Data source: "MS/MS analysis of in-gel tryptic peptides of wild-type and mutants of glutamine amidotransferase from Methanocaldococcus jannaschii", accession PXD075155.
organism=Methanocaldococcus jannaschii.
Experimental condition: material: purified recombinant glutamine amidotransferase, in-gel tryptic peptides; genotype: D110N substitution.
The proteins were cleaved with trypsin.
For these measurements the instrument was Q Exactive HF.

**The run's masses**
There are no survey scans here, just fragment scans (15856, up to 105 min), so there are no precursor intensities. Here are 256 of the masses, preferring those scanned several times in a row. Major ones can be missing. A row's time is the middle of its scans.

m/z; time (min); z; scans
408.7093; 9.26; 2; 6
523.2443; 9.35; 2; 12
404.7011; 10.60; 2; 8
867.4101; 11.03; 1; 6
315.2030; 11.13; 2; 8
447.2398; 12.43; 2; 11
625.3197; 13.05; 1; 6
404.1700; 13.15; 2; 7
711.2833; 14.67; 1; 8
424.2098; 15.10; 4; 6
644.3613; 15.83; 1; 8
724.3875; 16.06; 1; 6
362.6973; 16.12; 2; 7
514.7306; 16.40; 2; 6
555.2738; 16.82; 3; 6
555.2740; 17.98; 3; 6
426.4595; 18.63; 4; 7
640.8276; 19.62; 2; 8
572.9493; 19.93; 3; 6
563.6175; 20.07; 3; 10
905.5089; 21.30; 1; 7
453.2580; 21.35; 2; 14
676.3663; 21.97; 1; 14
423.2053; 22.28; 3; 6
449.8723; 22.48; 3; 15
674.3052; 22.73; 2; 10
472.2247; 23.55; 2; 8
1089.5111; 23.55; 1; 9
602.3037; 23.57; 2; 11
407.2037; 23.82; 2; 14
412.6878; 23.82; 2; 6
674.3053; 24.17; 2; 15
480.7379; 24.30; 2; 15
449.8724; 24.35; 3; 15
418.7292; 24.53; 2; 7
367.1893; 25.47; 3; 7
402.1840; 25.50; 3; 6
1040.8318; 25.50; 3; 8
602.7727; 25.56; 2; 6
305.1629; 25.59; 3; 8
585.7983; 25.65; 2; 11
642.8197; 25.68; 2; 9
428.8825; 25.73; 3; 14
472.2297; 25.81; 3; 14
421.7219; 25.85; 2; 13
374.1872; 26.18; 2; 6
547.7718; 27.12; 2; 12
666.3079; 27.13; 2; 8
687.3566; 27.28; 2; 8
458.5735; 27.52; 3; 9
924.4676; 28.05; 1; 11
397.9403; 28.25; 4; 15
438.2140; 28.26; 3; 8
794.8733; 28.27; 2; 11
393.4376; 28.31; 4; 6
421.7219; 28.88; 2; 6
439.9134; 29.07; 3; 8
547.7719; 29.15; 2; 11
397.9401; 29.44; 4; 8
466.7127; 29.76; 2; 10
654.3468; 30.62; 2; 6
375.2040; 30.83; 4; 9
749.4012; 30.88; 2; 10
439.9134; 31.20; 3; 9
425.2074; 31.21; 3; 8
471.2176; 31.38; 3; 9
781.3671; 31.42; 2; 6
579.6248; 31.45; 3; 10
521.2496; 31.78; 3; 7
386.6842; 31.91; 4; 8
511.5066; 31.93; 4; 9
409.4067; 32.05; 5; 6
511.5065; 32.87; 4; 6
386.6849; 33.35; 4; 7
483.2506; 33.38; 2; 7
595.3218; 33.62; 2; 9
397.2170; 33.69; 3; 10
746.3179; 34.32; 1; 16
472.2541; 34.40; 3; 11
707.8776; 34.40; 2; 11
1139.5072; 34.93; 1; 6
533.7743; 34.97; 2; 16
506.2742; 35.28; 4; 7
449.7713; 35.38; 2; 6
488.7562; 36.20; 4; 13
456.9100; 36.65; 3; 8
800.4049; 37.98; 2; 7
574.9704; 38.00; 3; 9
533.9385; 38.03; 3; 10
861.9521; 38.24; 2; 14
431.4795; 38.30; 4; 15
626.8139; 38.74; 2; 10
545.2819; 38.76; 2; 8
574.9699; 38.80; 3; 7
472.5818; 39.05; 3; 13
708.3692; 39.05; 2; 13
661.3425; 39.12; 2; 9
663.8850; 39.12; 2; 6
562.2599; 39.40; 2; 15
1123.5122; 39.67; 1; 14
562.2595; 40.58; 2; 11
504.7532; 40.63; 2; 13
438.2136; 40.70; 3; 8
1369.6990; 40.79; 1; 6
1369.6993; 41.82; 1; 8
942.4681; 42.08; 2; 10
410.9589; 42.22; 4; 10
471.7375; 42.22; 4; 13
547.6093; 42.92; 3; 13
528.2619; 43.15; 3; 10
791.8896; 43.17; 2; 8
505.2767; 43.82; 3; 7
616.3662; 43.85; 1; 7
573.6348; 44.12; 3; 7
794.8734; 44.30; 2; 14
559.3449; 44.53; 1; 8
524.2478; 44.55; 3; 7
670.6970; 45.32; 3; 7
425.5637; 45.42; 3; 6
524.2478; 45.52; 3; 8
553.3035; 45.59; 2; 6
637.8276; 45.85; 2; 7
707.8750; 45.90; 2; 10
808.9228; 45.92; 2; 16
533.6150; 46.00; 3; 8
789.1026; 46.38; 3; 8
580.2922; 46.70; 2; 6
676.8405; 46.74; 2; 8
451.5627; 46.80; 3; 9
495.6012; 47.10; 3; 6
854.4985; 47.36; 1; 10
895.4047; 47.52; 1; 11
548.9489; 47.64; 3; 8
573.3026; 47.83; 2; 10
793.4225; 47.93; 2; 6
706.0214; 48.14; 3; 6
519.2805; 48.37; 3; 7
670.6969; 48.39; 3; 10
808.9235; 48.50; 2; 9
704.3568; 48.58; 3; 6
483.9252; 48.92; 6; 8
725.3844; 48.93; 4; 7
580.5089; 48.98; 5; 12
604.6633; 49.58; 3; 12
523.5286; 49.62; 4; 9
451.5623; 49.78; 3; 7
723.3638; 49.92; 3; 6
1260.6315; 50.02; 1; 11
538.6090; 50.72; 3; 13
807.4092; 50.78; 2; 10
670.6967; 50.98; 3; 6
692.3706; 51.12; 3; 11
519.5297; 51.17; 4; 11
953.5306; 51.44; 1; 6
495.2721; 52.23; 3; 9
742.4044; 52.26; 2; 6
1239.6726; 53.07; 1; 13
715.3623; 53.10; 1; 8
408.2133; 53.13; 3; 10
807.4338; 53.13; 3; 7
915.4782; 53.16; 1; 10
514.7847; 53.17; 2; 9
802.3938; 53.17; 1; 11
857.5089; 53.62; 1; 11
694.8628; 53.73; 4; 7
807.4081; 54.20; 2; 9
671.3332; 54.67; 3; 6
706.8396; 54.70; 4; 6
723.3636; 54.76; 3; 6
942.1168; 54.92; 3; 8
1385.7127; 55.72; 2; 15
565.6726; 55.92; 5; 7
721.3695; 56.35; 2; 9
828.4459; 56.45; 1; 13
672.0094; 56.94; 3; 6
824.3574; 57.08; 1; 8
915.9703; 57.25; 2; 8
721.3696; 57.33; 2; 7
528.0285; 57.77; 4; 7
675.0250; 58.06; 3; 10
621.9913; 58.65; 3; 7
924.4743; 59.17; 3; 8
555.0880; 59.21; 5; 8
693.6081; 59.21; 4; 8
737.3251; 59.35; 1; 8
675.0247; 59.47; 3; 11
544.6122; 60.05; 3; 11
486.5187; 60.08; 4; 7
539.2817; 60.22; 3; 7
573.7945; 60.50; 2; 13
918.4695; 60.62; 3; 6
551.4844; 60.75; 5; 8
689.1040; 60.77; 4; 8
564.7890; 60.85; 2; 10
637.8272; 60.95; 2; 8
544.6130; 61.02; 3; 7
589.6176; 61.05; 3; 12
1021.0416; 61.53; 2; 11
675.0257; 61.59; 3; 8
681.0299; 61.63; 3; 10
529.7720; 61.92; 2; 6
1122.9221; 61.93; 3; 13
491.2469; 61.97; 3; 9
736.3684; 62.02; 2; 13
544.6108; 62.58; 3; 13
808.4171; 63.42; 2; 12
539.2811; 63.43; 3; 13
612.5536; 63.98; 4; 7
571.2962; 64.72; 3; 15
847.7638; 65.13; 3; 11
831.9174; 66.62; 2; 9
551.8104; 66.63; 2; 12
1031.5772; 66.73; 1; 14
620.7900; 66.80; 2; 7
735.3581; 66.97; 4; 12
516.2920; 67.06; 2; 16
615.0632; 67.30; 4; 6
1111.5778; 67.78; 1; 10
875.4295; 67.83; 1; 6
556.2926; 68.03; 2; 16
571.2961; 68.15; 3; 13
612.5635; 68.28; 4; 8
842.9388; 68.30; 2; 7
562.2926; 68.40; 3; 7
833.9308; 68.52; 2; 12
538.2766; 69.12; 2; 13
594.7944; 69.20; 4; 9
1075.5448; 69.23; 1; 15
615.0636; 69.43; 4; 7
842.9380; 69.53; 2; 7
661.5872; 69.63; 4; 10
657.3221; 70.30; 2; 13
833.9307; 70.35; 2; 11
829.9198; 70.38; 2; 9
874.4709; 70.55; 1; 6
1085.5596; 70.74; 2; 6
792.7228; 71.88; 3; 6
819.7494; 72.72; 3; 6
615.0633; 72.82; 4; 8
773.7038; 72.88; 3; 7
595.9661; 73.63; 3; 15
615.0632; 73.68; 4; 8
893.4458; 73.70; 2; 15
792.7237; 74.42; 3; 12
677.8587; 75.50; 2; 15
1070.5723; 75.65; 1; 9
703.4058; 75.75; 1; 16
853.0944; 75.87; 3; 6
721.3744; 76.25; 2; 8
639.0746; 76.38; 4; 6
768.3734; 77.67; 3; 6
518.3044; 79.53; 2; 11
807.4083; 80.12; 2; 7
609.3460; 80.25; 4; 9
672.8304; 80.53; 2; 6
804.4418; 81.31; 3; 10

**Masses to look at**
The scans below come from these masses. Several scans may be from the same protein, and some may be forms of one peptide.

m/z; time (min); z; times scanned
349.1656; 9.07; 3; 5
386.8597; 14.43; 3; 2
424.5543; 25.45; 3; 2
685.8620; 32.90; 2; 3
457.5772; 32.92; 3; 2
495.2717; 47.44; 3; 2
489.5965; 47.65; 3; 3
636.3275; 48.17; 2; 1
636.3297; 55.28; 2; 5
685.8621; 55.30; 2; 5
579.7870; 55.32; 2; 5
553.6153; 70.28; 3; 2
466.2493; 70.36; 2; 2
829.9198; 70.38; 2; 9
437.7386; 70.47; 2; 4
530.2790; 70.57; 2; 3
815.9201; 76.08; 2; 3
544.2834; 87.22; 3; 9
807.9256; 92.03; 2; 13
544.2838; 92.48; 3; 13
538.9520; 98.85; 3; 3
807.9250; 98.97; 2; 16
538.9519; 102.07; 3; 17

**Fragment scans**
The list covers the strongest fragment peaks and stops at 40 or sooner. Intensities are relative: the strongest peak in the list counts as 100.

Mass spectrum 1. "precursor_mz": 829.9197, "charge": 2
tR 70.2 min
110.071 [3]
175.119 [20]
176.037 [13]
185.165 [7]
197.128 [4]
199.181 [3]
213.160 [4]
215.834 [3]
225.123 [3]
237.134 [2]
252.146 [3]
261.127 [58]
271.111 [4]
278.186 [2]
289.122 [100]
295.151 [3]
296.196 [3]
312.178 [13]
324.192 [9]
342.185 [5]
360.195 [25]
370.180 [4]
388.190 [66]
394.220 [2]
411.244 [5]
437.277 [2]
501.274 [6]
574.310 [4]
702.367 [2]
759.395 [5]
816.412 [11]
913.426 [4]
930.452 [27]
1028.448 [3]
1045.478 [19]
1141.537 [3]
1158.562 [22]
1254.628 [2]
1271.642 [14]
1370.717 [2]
Annotated peaks: y1 175.119, y2 312.178, y3 411.244, y4 574.310, y5 702.367, y6 759.395, y7 816.412, y8 930.452, y9 1045.478, y10 1158.562, y11 1271.642, y12 1370.717, b1 176.037, b2 289.122, b3 388.190, b4 501.274, y2-NH3 295.151, y3-NH3 394.220, y8-NH3 913.426, y9-NH3 1028.448, y10-NH3 1141.537, y11-NH3 1254.628, b2-CH4SO 225.123, b2-H2O 271.111, b3-CH4SO 324.192, b3-H2O 370.180, b4-CH4SO 437.277, a2 261.127, a3 360.195, internal IV-CO 185.165, internal IV 213.160, internal VH 237.134, imm H 110.071
Best match: [Formyl]-M[Oxidation]IVILDNGGQYVHR
Confidence: highly likely
Lower-ranked matches: none
Source protein: GMP synthase [glutamine-hydrolyzing] subunit A (guaAA, Q58970)

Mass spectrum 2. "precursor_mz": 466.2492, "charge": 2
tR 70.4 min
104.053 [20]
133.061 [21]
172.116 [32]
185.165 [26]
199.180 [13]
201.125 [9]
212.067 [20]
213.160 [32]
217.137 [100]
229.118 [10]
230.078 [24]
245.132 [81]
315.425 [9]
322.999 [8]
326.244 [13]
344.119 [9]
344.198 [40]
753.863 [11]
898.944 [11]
Annotated peaks: y2 133.061, b2 245.132, b3 344.198, y3-NH3 230.078, y4-H2O 344.119, a2 217.137, internal IV-CO 185.165, internal LD-CO 201.125, internal IV 213.160, internal LD 229.118, internal IVI 326.244, imm M 104.053
Best match: MIVILDNGG
Confidence: about even
Lower-ranked matches: none
Source protein: GMP synthase [glutamine-hydrolyzing] subunit A (guaAA, Q58970), if the peptide is right

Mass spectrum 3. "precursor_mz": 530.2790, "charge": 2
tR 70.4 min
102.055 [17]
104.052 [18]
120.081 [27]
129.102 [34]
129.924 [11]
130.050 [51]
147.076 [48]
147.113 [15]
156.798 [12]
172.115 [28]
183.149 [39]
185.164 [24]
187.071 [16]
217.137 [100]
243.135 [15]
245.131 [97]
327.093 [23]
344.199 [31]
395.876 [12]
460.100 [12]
Annotated peaks: y1 147.076, b2 245.131, b3 344.199, y1-NH3 130.050, y2-NH3 187.071, a2 217.137, imm M 104.052
Best match: MIVILDNGGQ
Confidence: about even
Lower-ranked matches: none
Source protein: GMP synthase [glutamine-hydrolyzing] subunit A (guaAA, Q58970), if the peptide is right

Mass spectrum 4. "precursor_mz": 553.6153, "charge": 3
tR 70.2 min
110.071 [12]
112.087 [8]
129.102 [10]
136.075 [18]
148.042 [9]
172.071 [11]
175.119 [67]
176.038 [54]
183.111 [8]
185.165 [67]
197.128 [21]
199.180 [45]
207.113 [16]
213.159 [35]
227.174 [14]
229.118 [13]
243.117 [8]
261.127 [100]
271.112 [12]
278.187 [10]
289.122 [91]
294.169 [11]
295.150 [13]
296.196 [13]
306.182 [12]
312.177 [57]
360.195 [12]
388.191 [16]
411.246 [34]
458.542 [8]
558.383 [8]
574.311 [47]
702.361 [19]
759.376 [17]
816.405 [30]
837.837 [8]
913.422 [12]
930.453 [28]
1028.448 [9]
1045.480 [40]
Same neutral mass as scan 1, at another charge and at about the same time. The peaks in common include that scan's y1, y2, y3, y4, y5, y7, y8 and y9.
Annotated peaks: y1 175.119, y2 312.177, y3 411.246, y4 574.311, y5 702.361, y7 816.405, y8 930.453, y9 1045.480, b1 176.038, b2 289.122, b3 388.191, y2-H2O 294.169, y2-NH3 295.150, y8-NH3 913.422, y9-NH3 1028.448, b2-H2O 271.112, a1 148.042, a2 261.127, a3 360.195, internal NG 172.071, internal IV-CO 185.165, internal IL-CO 199.180, internal IV 213.159, internal IL 227.174, internal LD 229.118, imm H 110.071, imm R-NH3 112.087, imm Y 136.075
Best match: [Formyl]-M[Oxidation]IVILDNGGQYVHR
Confidence: highly likely
Lower-ranked matches: none
Source protein: GMP synthase [glutamine-hydrolyzing] subunit A (guaAA, Q58970)

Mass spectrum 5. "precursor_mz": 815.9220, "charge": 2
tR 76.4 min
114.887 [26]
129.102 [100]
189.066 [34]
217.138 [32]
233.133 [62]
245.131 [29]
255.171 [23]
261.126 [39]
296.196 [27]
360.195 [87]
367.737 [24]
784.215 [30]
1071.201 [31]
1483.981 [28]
Annotated peaks: b2 261.126, b3 360.195, b3-CH4SO 296.196, a2 233.133
Best match: M[Oxidation]IVILDNGGQYVHR
Confidence: less likely
Lower-ranked matches: none
Source protein: GMP synthase [glutamine-hydrolyzing] subunit A (guaAA, Q58970), if the peptide is right

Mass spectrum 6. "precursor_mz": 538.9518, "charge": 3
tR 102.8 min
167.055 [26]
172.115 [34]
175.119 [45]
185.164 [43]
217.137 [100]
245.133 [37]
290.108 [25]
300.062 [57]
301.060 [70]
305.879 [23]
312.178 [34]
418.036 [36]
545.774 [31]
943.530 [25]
Relative to scan 4, the neutral mass is about 43.99 Da lighter. Shared peaks include scan 4's y1 and y2. Moved by the same mass: scan 4's b2 to 245.133.
Annotated peaks: y1 175.119, y2 312.178, b2 245.133, a2 217.137
Best match: MIVILDNGGQYVHR
Confidence: about even
Lower-ranked matches: none
Source protein: GMP synthase [glutamine-hydrolyzing] subunit A (guaAA, Q58970), if the peptide is right

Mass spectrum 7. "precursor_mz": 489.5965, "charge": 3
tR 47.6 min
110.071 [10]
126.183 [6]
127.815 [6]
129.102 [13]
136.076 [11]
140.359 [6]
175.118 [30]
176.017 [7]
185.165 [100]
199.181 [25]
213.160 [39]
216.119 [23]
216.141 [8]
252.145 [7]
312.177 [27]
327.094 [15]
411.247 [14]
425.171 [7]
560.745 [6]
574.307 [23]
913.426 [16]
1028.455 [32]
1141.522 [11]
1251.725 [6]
Annotated peaks: y1 175.118, y2 312.177, y3 411.247, y4 574.307, y8 913.426, y9 1028.455, y10 1141.522, b2 213.160, a2 185.165, internal DN[Ammonia-loss]GG 327.094, imm H 110.071, imm Y 136.076
Best match: IVILDN[Ammonia-loss]GGQYVHR
Confidence: about even
Lower-ranked matches: IVILDNGGQ[Ammonia-loss]YVHR [less likely]
Source protein: GMP synthase [glutamine-hydrolyzing] subunit A (guaAA, Q58970), if the peptide is right

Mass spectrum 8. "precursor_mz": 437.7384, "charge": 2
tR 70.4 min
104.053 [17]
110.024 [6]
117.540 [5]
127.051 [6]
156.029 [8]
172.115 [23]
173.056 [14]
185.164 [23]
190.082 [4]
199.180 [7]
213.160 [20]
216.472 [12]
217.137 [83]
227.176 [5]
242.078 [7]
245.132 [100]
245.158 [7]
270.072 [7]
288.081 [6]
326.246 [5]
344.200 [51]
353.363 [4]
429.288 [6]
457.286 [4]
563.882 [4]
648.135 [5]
Annotated peaks: y2 190.082, b2 245.132, b3 344.200, b4 457.286, y2-NH3 173.056, y3-NH3 288.081, a2 217.137, a4 429.288, internal IV-CO 185.164, internal IL-CO 199.180, internal IV 213.160, internal IL 227.176, internal IVI 326.246, imm M 104.053
Best match: MIVILDNG
Confidence: highly likely
Lower-ranked matches: none
Source protein: GMP synthase [glutamine-hydrolyzing] subunit A (guaAA, Q58970)

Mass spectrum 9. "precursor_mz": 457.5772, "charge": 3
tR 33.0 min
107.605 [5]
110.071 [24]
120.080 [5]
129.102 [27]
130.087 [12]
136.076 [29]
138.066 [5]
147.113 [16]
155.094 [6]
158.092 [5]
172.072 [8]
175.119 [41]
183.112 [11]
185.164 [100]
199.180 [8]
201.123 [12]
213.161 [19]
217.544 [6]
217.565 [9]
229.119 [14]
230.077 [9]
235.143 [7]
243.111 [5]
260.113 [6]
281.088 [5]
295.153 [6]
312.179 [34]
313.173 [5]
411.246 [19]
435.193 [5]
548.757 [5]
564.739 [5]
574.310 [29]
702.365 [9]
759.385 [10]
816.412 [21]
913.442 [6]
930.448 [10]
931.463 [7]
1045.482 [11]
Against scan 4, this peptide measures about 288.11 Da lighter. Shared peaks include scan 4's y1, y2, y3, y4, y5, y7, y8 and y9.
Annotated peaks: y1 175.119, y2 312.179, y3 411.246, y4 574.310, y5 702.365, y6 759.385, y7 816.412, y8 930.448, y9 1045.482, b2 213.161, y1-NH3 158.092, y2-NH3 295.153, y8-NH3 913.442, a2 185.164, internal NG 172.072, internal LD-CO 201.123, internal LD 229.119, internal DN 230.077, internal GGQ 243.111, imm H 110.071, imm Y 136.076
Best match: VILDNGGQYVHR
Confidence: almost certain
Lower-ranked matches: none
Source protein: GMP synthase [glutamine-hydrolyzing] subunit A (guaAA, Q58970)

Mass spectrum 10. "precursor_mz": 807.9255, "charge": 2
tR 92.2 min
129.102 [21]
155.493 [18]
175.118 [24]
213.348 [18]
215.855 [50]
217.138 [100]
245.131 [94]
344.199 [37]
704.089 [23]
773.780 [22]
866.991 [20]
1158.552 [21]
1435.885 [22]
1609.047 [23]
Relative to scan 4, the neutral mass is about 43.99 Da lighter. The peaks in common include scan 4's y1. Shifted by that mass: that scan's b2 to 245.131, b3 to 344.199.
Annotated peaks: y1 175.118, y10 1158.552, b2 245.131, b3 344.199, a2 217.138
Best match: MIVILDNGGQYVHR
Confidence: highly likely
Lower-ranked matches: none
Source protein: GMP synthase [glutamine-hydrolyzing] subunit A (guaAA, Q58970)

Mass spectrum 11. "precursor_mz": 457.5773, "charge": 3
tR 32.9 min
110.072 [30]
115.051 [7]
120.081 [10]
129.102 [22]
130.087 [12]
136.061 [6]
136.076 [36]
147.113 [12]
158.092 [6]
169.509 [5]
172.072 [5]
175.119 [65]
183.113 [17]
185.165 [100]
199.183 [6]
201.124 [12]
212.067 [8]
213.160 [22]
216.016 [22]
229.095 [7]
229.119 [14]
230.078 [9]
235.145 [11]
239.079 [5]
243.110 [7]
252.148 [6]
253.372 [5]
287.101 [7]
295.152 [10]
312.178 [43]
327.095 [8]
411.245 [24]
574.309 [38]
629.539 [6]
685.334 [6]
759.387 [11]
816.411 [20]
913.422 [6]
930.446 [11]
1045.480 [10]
The same precursor as scan 9 and at about the same time. The peaks in common include scan 9's y1, y2, y3, y4, y6, y7, y8 and y9.
Annotated peaks: y1 175.119, y2 312.178, y3 411.245, y4 574.309, y6 759.387, y7 816.411, y8 930.446, y9 1045.480, b2 213.160, y1-NH3 158.092, y2-NH3 295.152, y5-NH3 685.334, y8-NH3 913.422, a2 185.165, internal GG 115.051, internal NG 172.072, internal LD-CO 201.124, internal NGG 229.095, internal LD 229.119, internal DN 230.078, internal GGQ 243.110, internal DNG 287.101, imm H 110.072, imm Y 136.076
Best match: VILDNGGQYVHR
Confidence: almost certain
Lower-ranked matches: none
Source protein: GMP synthase [glutamine-hydrolyzing] subunit A (guaAA, Q58970)

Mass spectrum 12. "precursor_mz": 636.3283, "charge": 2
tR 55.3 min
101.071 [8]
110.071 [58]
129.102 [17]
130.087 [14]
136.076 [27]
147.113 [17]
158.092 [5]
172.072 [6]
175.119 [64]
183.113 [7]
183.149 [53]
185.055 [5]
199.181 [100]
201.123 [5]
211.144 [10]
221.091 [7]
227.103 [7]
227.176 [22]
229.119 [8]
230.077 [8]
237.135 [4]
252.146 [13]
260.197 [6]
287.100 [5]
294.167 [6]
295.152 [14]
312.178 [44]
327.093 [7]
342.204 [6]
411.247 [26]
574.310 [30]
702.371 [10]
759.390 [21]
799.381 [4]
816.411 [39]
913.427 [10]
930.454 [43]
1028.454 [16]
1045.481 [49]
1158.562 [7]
Relative to scan 9, the neutral mass is about 99.07 Da lighter. Recurring here: scan 9's y2, y3, y4, y5, y6, y7, y8 and y9.
Annotated peaks: y1 175.119, y2 312.178, y3 411.247, y4 574.310, y5 702.371, y6 759.390, y7 816.411, y8 930.454, y9 1045.481, y10 1158.562, b2 227.176, b3 342.204, y1-NH3 158.092, y2-H2O 294.167, y2-NH3 295.152, y7-NH3 799.381, y8-NH3 913.427, y9-NH3 1028.454, a2 199.181, internal NG 172.072, internal LD-CO 201.123, internal LD 229.119, internal DN 230.077, internal VH 237.135, internal DNG 287.100, imm Q 101.071, imm H 110.071, imm Y 136.076
Best match: ILDNGGQYVHR
Confidence: almost certain
Lower-ranked matches: none
Source protein: GMP synthase [glutamine-hydrolyzing] subunit A (guaAA, Q58970)

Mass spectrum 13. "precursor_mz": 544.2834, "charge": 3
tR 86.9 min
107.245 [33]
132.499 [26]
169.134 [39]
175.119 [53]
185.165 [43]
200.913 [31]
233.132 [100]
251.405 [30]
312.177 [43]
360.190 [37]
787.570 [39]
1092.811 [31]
Annotated peaks: y1 175.119, y2 312.177, b3 360.190, a2 233.132
Best match: M[Oxidation]IVILDNGGQYVHR
Confidence: less likely
Lower-ranked matches: none
Source protein: GMP synthase [glutamine-hydrolyzing] subunit A (guaAA, Q58970), if the peptide is right

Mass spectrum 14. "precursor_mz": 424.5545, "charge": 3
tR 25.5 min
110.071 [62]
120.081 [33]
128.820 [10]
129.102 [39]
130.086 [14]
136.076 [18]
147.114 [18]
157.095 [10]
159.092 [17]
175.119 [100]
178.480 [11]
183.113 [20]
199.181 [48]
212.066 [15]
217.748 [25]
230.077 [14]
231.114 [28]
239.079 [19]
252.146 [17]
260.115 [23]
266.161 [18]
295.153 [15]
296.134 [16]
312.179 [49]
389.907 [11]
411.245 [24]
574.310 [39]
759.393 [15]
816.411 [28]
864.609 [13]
The same neutral mass as scan 12, at another charge, but 30 min earlier. Shared peaks include scan 12's y1, y2, y3, y4, y6 and y7.
Annotated peaks: y1 175.119, y2 312.179, y3 411.245, y4 574.310, y6 759.393, y7 816.411, y2-NH3 295.153, a2 199.181, internal DN 230.077, imm H 110.071, imm Y 136.076
Best match: ILDNGGQYVHR
Confidence: almost certain
Lower-ranked matches: none
Source protein: GMP synthase [glutamine-hydrolyzing] subunit A (guaAA, Q58970)

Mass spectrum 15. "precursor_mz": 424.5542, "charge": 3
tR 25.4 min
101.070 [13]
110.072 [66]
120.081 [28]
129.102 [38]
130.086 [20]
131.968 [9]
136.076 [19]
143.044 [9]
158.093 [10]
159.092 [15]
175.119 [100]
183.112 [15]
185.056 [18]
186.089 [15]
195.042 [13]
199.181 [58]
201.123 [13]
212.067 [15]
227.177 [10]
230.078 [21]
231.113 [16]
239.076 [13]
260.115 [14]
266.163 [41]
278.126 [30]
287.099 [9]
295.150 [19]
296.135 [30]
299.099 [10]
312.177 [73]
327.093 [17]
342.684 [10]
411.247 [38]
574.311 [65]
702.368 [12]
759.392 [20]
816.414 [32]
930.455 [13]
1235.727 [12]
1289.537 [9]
Same precursor as scan 14 and at about the same time. The peaks in common include that scan's y1, y2, y3, y4, y6 and y7.
Annotated peaks: y1 175.119, y2 312.177, y3 411.247, y4 574.311, y5 702.368, y6 759.392, y7 816.414, y8 930.455, b2 227.177, y1-NH3 158.093, y2-NH3 295.150, a2 199.181, internal GQ 186.089, internal DN 230.078, internal DNG 287.099, imm Q 101.070, imm H 110.072, imm Y 136.076
Best match: ILDNGGQYVHR
Confidence: almost certain
Lower-ranked matches: none
Source protein: GMP synthase [glutamine-hydrolyzing] subunit A (guaAA, Q58970)

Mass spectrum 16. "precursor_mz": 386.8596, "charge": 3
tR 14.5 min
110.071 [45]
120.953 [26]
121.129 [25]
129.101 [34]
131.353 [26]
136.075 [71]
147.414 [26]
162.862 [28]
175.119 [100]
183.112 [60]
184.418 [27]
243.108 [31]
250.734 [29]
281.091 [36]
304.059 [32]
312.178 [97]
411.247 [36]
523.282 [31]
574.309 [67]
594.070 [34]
Compared with scan 15, the neutral mass is about 113.08 Da lighter. Recurring here: that scan's y1, y2, y3 and y4.
Annotated peaks: y1 175.119, y2 312.178, y3 411.247, y4 574.309, internal GGQ 243.108, imm H 110.071, imm Y 136.075
Best match: LDNGGQYVHR
Confidence: highly likely
Lower-ranked matches: none
Source protein: GMP synthase [glutamine-hydrolyzing] subunit A (guaAA, Q58970)

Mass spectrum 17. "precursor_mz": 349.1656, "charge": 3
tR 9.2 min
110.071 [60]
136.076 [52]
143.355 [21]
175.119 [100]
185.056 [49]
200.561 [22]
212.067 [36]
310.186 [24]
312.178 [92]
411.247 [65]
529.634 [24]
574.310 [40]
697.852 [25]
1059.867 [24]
Compared with scan 16, this peptide measures about 113.08 Da lighter. Shared peaks include that scan's y1, y2, y3 and y4.
Annotated peaks: y1 175.119, y2 312.178, y3 411.247, y4 574.310, b2-H2O 212.067, imm H 110.071, imm Y 136.076
Best match: DNGGQYVHR
Confidence: almost certain
Lower-ranked matches: none
Source protein: GMP synthase [glutamine-hydrolyzing] subunit A (guaAA, Q58970)

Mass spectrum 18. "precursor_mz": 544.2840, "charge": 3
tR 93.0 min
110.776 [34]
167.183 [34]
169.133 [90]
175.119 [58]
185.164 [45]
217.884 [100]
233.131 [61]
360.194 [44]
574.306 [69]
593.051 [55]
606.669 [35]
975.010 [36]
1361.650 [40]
Against scan 4, this peptide measures about 27.99 Da lighter. The peaks in common include scan 4's y1 and y4. Moved by the same mass: scan 4's b3 to 360.194.
Annotated peaks: y1 175.119, y4 574.306, b3 360.194, a2 233.131
Best match: M[Oxidation]IVILDNGGQYVHR
Confidence: about even
Lower-ranked matches: none
Source protein: GMP synthase [glutamine-hydrolyzing] subunit A (guaAA, Q58970), if the peptide is right

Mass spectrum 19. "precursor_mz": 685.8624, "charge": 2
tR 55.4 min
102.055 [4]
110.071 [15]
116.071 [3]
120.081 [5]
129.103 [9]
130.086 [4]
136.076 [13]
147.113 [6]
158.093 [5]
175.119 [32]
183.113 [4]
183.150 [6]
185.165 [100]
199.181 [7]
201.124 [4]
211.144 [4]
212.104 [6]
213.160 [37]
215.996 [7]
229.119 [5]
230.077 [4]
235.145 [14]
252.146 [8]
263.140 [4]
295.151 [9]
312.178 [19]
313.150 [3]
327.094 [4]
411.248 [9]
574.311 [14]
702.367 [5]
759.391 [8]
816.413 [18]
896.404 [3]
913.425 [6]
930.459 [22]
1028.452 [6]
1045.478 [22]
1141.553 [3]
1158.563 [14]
The same neutral mass as scan 11, at another charge, but 23 min later. The peaks in common include that scan's y1, y2, y3, y4, y6, y7, y8 and y9.
Annotated peaks: y1 175.119, y2 312.178, y3 411.248, y4 574.311, y5 702.367, y6 759.391, y7 816.413, y8 930.459, y9 1045.478, y10 1158.563, b2 213.160, y1-NH3 158.093, y2-NH3 295.151, y8-NH3 913.425, y9-NH3 1028.452, a2 185.165, internal LD-CO 201.124, internal LD 229.119, internal DN 230.077, internal YV-CO 235.145, internal YV 263.140, imm H 110.071, imm Y 136.076
Best match: VILDNGGQYVHR
Confidence: almost certain
Lower-ranked matches: none
Source protein: GMP synthase [glutamine-hydrolyzing] subunit A (guaAA, Q58970)

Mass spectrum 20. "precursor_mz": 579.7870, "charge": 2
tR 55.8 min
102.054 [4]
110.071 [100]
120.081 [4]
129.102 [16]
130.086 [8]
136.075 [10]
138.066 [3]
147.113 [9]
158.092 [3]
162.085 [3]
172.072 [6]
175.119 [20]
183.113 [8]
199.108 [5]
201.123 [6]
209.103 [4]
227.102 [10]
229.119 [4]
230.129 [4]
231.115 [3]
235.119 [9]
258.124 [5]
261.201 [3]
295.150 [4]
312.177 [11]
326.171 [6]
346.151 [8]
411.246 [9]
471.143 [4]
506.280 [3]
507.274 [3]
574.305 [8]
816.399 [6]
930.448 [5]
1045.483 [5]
Same neutral mass as scan 16, in a different charge state, but 41 min later. The peaks in common include that scan's y1, y2, y3 and y4.
Annotated peaks: y1 175.119, y2 312.177, y3 411.246, y4 574.305, y7 816.399, y8 930.448, y9 1045.483, b2 229.119, y1-NH3 158.092, y2-NH3 295.150, a2 201.123, internal NG 172.072, imm H 110.071, imm Y 136.075
Best match: LDNGGQYVHR
Confidence: almost certain
Lower-ranked matches: none
Source protein: GMP synthase [glutamine-hydrolyzing] subunit A (guaAA, Q58970)

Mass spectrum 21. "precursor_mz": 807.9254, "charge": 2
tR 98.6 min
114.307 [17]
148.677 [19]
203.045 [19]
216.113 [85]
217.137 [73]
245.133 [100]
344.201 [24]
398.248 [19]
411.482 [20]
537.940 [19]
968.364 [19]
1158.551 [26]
The same precursor as scan 10, but 6 min later. Recurring here: that scan's b2, b3 and y10.
Annotated peaks: y10 1158.551, b2 245.133, b3 344.201, a2 217.137
Best match: MIVILDNGGQYVHR
Confidence: about even
Lower-ranked matches: none
Source protein: GMP synthase [glutamine-hydrolyzing] subunit A (guaAA, Q58970), if the peptide is right

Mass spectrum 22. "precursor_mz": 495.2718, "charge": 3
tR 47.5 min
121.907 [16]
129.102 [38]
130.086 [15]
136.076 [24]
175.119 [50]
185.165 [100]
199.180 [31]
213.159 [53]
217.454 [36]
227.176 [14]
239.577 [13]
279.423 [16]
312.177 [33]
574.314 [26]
Against scan 19, this peptide measures about 113.08 Da heavier. Shared peaks include scan 19's y1, y2 and y4.
Annotated peaks: y1 175.119, y2 312.177, y4 574.314, b2 213.159, a2 185.165, internal IL-CO 199.180, internal IL 227.176, imm Y 136.076
Best match: IVILDNGGQYVHR
Confidence: highly likely
Lower-ranked matches: none
Source protein: GMP synthase [glutamine-hydrolyzing] subunit A (guaAA, Q58970)

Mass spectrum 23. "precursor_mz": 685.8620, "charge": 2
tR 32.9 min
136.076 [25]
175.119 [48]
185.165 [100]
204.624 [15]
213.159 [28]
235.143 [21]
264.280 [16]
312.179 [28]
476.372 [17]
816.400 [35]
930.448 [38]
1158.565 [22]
Same neutral mass as scan 9, at another charge and at about the same time. The peaks in common include that scan's b2, y1, y2, y7 and y8.
Annotated peaks: y1 175.119, y2 312.179, y7 816.400, y8 930.448, y10 1158.565, b2 213.159, a2 185.165, imm Y 136.076
Best match: VILDNGGQYVHR
Confidence: highly likely
Lower-ranked matches: none
Source protein: GMP synthase [glutamine-hydrolyzing] subunit A (guaAA, Q58970)

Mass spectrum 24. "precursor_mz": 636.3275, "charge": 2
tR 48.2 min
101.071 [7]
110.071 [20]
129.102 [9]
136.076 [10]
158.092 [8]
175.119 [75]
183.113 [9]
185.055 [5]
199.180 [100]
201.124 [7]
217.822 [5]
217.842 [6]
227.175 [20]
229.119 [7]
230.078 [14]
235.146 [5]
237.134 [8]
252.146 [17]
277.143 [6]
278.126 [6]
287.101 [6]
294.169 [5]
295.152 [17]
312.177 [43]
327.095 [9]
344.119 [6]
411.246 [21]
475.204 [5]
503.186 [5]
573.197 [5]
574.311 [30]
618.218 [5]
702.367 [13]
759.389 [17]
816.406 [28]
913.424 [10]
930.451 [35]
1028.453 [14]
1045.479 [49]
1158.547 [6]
Same neutral mass as scan 15, at another charge, but 23 min later. Shared peaks include that scan's y1, y2, y3, y4, y5, y6, y7 and y8.
Annotated peaks: y1 175.119, y2 312.177, y3 411.246, y4 574.311, y5 702.367, y6 759.389, y7 816.406, y8 930.451, y9 1045.479, b2 227.175, y1-NH3 158.092, y2-H2O 294.169, y2-NH3 295.152, y8-NH3 913.424, y9-NH3 1028.453, a2 199.180, internal LD-CO 201.124, internal LD 229.119, internal DN 230.078, internal VH 237.134, internal DNG 287.101, internal DNGG 344.119, imm Q 101.071, imm H 110.071, imm Y 136.076
Best match: ILDNGGQYVHR
Confidence: almost certain
Lower-ranked matches: none
Source protein: GMP synthase [glutamine-hydrolyzing] subunit A (guaAA, Q58970)

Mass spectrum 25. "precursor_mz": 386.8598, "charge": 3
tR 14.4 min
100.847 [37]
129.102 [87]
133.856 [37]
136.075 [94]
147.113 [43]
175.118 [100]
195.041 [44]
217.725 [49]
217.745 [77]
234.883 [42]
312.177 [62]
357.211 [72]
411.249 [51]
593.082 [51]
Same precursor as scan 16 and at about the same time. Recurring here: scan 16's y1, y2 and y3.
Annotated peaks: y1 175.118, y2 312.177, y3 411.249, imm Y 136.075
Best match: LDNGGQYVHR
Confidence: more likely than not
Lower-ranked matches: none
Source protein: GMP synthase [glutamine-hydrolyzing] subunit A (guaAA, Q58970), if the peptide is right

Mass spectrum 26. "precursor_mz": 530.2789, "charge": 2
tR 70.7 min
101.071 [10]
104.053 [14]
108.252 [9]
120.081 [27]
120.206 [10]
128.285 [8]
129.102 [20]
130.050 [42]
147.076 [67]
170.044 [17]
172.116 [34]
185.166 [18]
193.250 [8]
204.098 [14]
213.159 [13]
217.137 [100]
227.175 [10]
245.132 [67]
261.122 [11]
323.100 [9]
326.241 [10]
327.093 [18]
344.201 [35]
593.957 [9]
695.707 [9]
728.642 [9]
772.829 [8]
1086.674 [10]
Annotated peaks: y1 147.076, y2 204.098, y3 261.122, b2 245.132, b3 344.201, y1-NH3 130.050, a2 217.137, internal IV-CO 185.166, internal IV 213.159, internal IL 227.175, internal IVI 326.241, imm Q 101.071, imm M 104.053
Best match: MIVILDNGGQ
Confidence: almost certain
Lower-ranked matches: none
Source protein: GMP synthase [glutamine-hydrolyzing] subunit A (guaAA, Q58970)

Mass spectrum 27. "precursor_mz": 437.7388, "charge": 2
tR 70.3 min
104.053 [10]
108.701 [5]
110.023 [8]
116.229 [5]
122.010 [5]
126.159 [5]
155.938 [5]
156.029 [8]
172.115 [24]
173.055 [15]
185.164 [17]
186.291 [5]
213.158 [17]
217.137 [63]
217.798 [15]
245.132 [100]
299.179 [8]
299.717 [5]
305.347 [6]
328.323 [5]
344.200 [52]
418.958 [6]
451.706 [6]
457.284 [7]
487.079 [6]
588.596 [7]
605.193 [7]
Annotated peaks: -
Best match: not identified

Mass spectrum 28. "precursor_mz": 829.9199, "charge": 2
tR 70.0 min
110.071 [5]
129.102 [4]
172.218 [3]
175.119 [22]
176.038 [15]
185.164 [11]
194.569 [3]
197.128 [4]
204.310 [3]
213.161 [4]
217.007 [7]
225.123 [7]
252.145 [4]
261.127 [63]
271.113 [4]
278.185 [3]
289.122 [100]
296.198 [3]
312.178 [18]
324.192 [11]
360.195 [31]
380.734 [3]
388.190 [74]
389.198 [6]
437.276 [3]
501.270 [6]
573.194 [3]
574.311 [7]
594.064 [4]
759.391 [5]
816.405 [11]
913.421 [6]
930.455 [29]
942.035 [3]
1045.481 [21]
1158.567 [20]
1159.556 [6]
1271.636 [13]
Same precursor as scan 1 and at about the same time. The peaks in common include that scan's y1, y2, y4, y6, y7, y8, y9 and y10.
Annotated peaks: y1 175.119, y2 312.178, y4 574.311, y6 759.391, y7 816.405, y8 930.455, y9 1045.481, y10 1158.567, b1 176.038, b2 289.122, b3 388.190, b4 501.270, y8-NH3 913.421, b2-CH4SO 225.123, b2-H2O 271.113, b3-CH4SO 324.192, b4-CH4SO 437.276, a2 261.127, a3 360.195, internal IV-CO 185.164, internal IV 213.161, imm H 110.071
Best match: [Formyl]-M[Oxidation]IVILDNGGQYVHR
Confidence: highly likely
Lower-ranked matches: none
Source protein: GMP synthase [glutamine-hydrolyzing] subunit A (guaAA, Q58970)

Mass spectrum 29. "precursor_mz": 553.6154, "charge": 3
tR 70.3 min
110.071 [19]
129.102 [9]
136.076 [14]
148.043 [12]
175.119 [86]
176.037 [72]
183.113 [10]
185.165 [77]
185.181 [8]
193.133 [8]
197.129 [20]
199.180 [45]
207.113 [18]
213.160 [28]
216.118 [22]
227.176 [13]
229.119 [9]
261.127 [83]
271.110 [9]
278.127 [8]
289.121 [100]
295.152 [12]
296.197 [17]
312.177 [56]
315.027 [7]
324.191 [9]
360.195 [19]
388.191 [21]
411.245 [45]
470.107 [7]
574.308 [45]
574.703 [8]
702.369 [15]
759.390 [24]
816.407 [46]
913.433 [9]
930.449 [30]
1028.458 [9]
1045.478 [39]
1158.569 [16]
Same precursor as scan 4 and at about the same time. Recurring here: scan 4's y1, y2, y3, y4, y5, y7, y8 and y9.
Annotated peaks: y1 175.119, y2 312.177, y3 411.245, y4 574.308, y5 702.369, y6 759.390, y7 816.407, y8 930.449, y9 1045.478, y10 1158.569, b1 176.037, b2 289.121, b3 388.191, y2-NH3 295.152, y8-NH3 913.433, y9-NH3 1028.458, b2-H2O 271.110, b3-CH4SO 324.191, a1 148.043, a2 261.127, a3 360.195, internal IV-CO 185.165, internal IL-CO 199.180, internal IV 213.160, internal IL 227.176, internal LD 229.119, imm H 110.071, imm Y 136.076
Best match: [Formyl]-M[Oxidation]IVILDNGGQYVHR
Confidence: highly likely
Lower-ranked matches: none
Source protein: GMP synthase [glutamine-hydrolyzing] subunit A (guaAA, Q58970)

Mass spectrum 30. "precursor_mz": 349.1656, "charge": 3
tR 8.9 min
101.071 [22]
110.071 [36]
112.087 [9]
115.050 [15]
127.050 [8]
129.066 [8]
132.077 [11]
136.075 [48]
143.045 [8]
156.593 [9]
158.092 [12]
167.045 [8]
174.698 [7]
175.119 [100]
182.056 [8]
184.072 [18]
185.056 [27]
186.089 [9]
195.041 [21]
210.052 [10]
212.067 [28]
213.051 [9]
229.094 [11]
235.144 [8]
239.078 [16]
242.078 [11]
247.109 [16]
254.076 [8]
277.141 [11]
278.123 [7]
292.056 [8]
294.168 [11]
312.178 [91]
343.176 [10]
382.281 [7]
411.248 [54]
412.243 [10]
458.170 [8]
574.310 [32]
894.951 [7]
The same precursor as scan 17 and at about the same time. Recurring here: scan 17's y1, y2, y3 and y4.
Annotated peaks: y1 175.119, y2 312.178, y2^2 156.593, y3 411.248, y4 574.310, y1-NH3 158.092, y2-H2O 294.168, y5-NH3^2 343.176, b2-H2O 212.067, b2-NH3 213.051, internal GG 115.050, internal GQ 186.089, internal NGG 229.094, imm Q 101.071, imm H 110.071, imm R-NH3 112.087, imm Y 136.075
Best match: DNGGQYVHR
Confidence: almost certain
Lower-ranked matches: none
Source protein: GMP synthase [glutamine-hydrolyzing] subunit A (guaAA, Q58970)

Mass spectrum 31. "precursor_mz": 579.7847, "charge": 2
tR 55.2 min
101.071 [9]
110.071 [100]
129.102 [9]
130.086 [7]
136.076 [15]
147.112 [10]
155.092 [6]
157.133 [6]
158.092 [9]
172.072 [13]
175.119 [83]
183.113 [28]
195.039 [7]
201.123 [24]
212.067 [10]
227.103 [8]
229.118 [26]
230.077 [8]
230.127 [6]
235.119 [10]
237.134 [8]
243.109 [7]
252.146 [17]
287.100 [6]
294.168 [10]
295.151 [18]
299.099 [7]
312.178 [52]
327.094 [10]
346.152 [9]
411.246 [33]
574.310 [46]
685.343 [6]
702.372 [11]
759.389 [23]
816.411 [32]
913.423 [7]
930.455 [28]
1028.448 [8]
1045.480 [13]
Same neutral mass as scan 16, in a different charge state, but 41 min later. Shared peaks include scan 16's y1, y2, y3 and y4.
Annotated peaks: y1 175.119, y2 312.178, y3 411.246, y4 574.310, y5 702.372, y6 759.389, y7 816.411, y8 930.455, y9 1045.480, b2 229.118, y1-NH3 158.092, y2-H2O 294.168, y2-NH3 295.151, y5-NH3 685.343, y8-NH3 913.423, y9-NH3 1028.448, a2 201.123, internal NG 172.072, internal DN 230.077, internal VH 237.134, internal GGQ 243.109, internal DNG 287.100, imm Q 101.071, imm H 110.071, imm Y 136.076
Best match: LDNGGQYVHR
Confidence: almost certain
Lower-ranked matches: none
Source protein: GMP synthase [glutamine-hydrolyzing] subunit A (guaAA, Q58970)

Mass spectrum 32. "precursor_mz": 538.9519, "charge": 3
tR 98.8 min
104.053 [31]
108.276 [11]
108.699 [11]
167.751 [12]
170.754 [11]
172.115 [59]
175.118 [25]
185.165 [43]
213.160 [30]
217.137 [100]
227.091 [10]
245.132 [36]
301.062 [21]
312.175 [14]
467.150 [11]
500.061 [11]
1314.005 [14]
Relative to scan 4, the neutral mass is about 43.99 Da lighter. Recurring here: that scan's y1 and y2. Moved by the same mass: scan 4's b2 to 245.132.
Annotated peaks: y1 175.118, y2 312.175, b2 245.132, a2 217.137, internal IV-CO 185.165, internal IV 213.160, imm M 104.053
Best match: MIVILDNGGQYVHR
Confidence: about even
Lower-ranked matches: none
Source protein: GMP synthase [glutamine-hydrolyzing] subunit A (guaAA, Q58970), if the peptide is right

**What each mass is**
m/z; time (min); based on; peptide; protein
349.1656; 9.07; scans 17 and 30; DNGGQYVHR; guaAA
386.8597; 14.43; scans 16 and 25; LDNGGQYVHR; guaAA
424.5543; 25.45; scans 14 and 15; ILDNGGQYVHR; guaAA
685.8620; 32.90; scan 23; VILDNGGQYVHR; guaAA
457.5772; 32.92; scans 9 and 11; VILDNGGQYVHR; guaAA
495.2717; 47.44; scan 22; IVILDNGGQYVHR; guaAA
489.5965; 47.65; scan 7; IVILDN[Ammonia-loss]GGQYVHR (only a guess); guaAA, if the peptide is right
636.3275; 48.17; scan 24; ILDNGGQYVHR; guaAA
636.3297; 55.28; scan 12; ILDNGGQYVHR; guaAA
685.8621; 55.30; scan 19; VILDNGGQYVHR; guaAA
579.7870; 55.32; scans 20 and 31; LDNGGQYVHR; guaAA
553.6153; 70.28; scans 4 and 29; [Formyl]-M[Oxidation]IVILDNGGQYVHR; guaAA
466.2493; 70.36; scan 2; MIVILDNGG (uncertain); guaAA, if the peptide is right
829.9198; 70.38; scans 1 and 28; [Formyl]-M[Oxidation]IVILDNGGQYVHR; guaAA
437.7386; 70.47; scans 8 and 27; MIVILDNG; guaAA
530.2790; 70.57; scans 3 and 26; MIVILDNGGQ; guaAA
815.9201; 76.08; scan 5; M[Oxidation]IVILDNGGQYVHR (only a guess); guaAA, if the peptide is right
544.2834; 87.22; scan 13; M[Oxidation]IVILDNGGQYVHR (only a guess); guaAA, if the peptide is right
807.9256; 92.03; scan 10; MIVILDNGGQYVHR; guaAA
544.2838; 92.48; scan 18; M[Oxidation]IVILDNGGQYVHR (uncertain); guaAA, if the peptide is right
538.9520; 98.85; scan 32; MIVILDNGGQYVHR (uncertain); guaAA, if the peptide is right
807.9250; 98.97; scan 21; MIVILDNGGQYVHR (uncertain); guaAA, if the peptide is right
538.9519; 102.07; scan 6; MIVILDNGGQYVHR (uncertain); guaAA, if the peptide is right

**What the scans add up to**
- Scans 1, 4, 8, 9, 10, 11, 12, 14, 15, 16, 17, 19, 20, 22, 23, 24, 26, 28, 29, 30 and 31: 8 peptides of GMP synthase [glutamine-hydrolyzing] subunit A (guaAA, Q58970). These scans cover residues 1-14 of its 188 residues. Scans 2, 3, 5, 6, 7, 13, 18, 21, 25 and 32 may belong here too.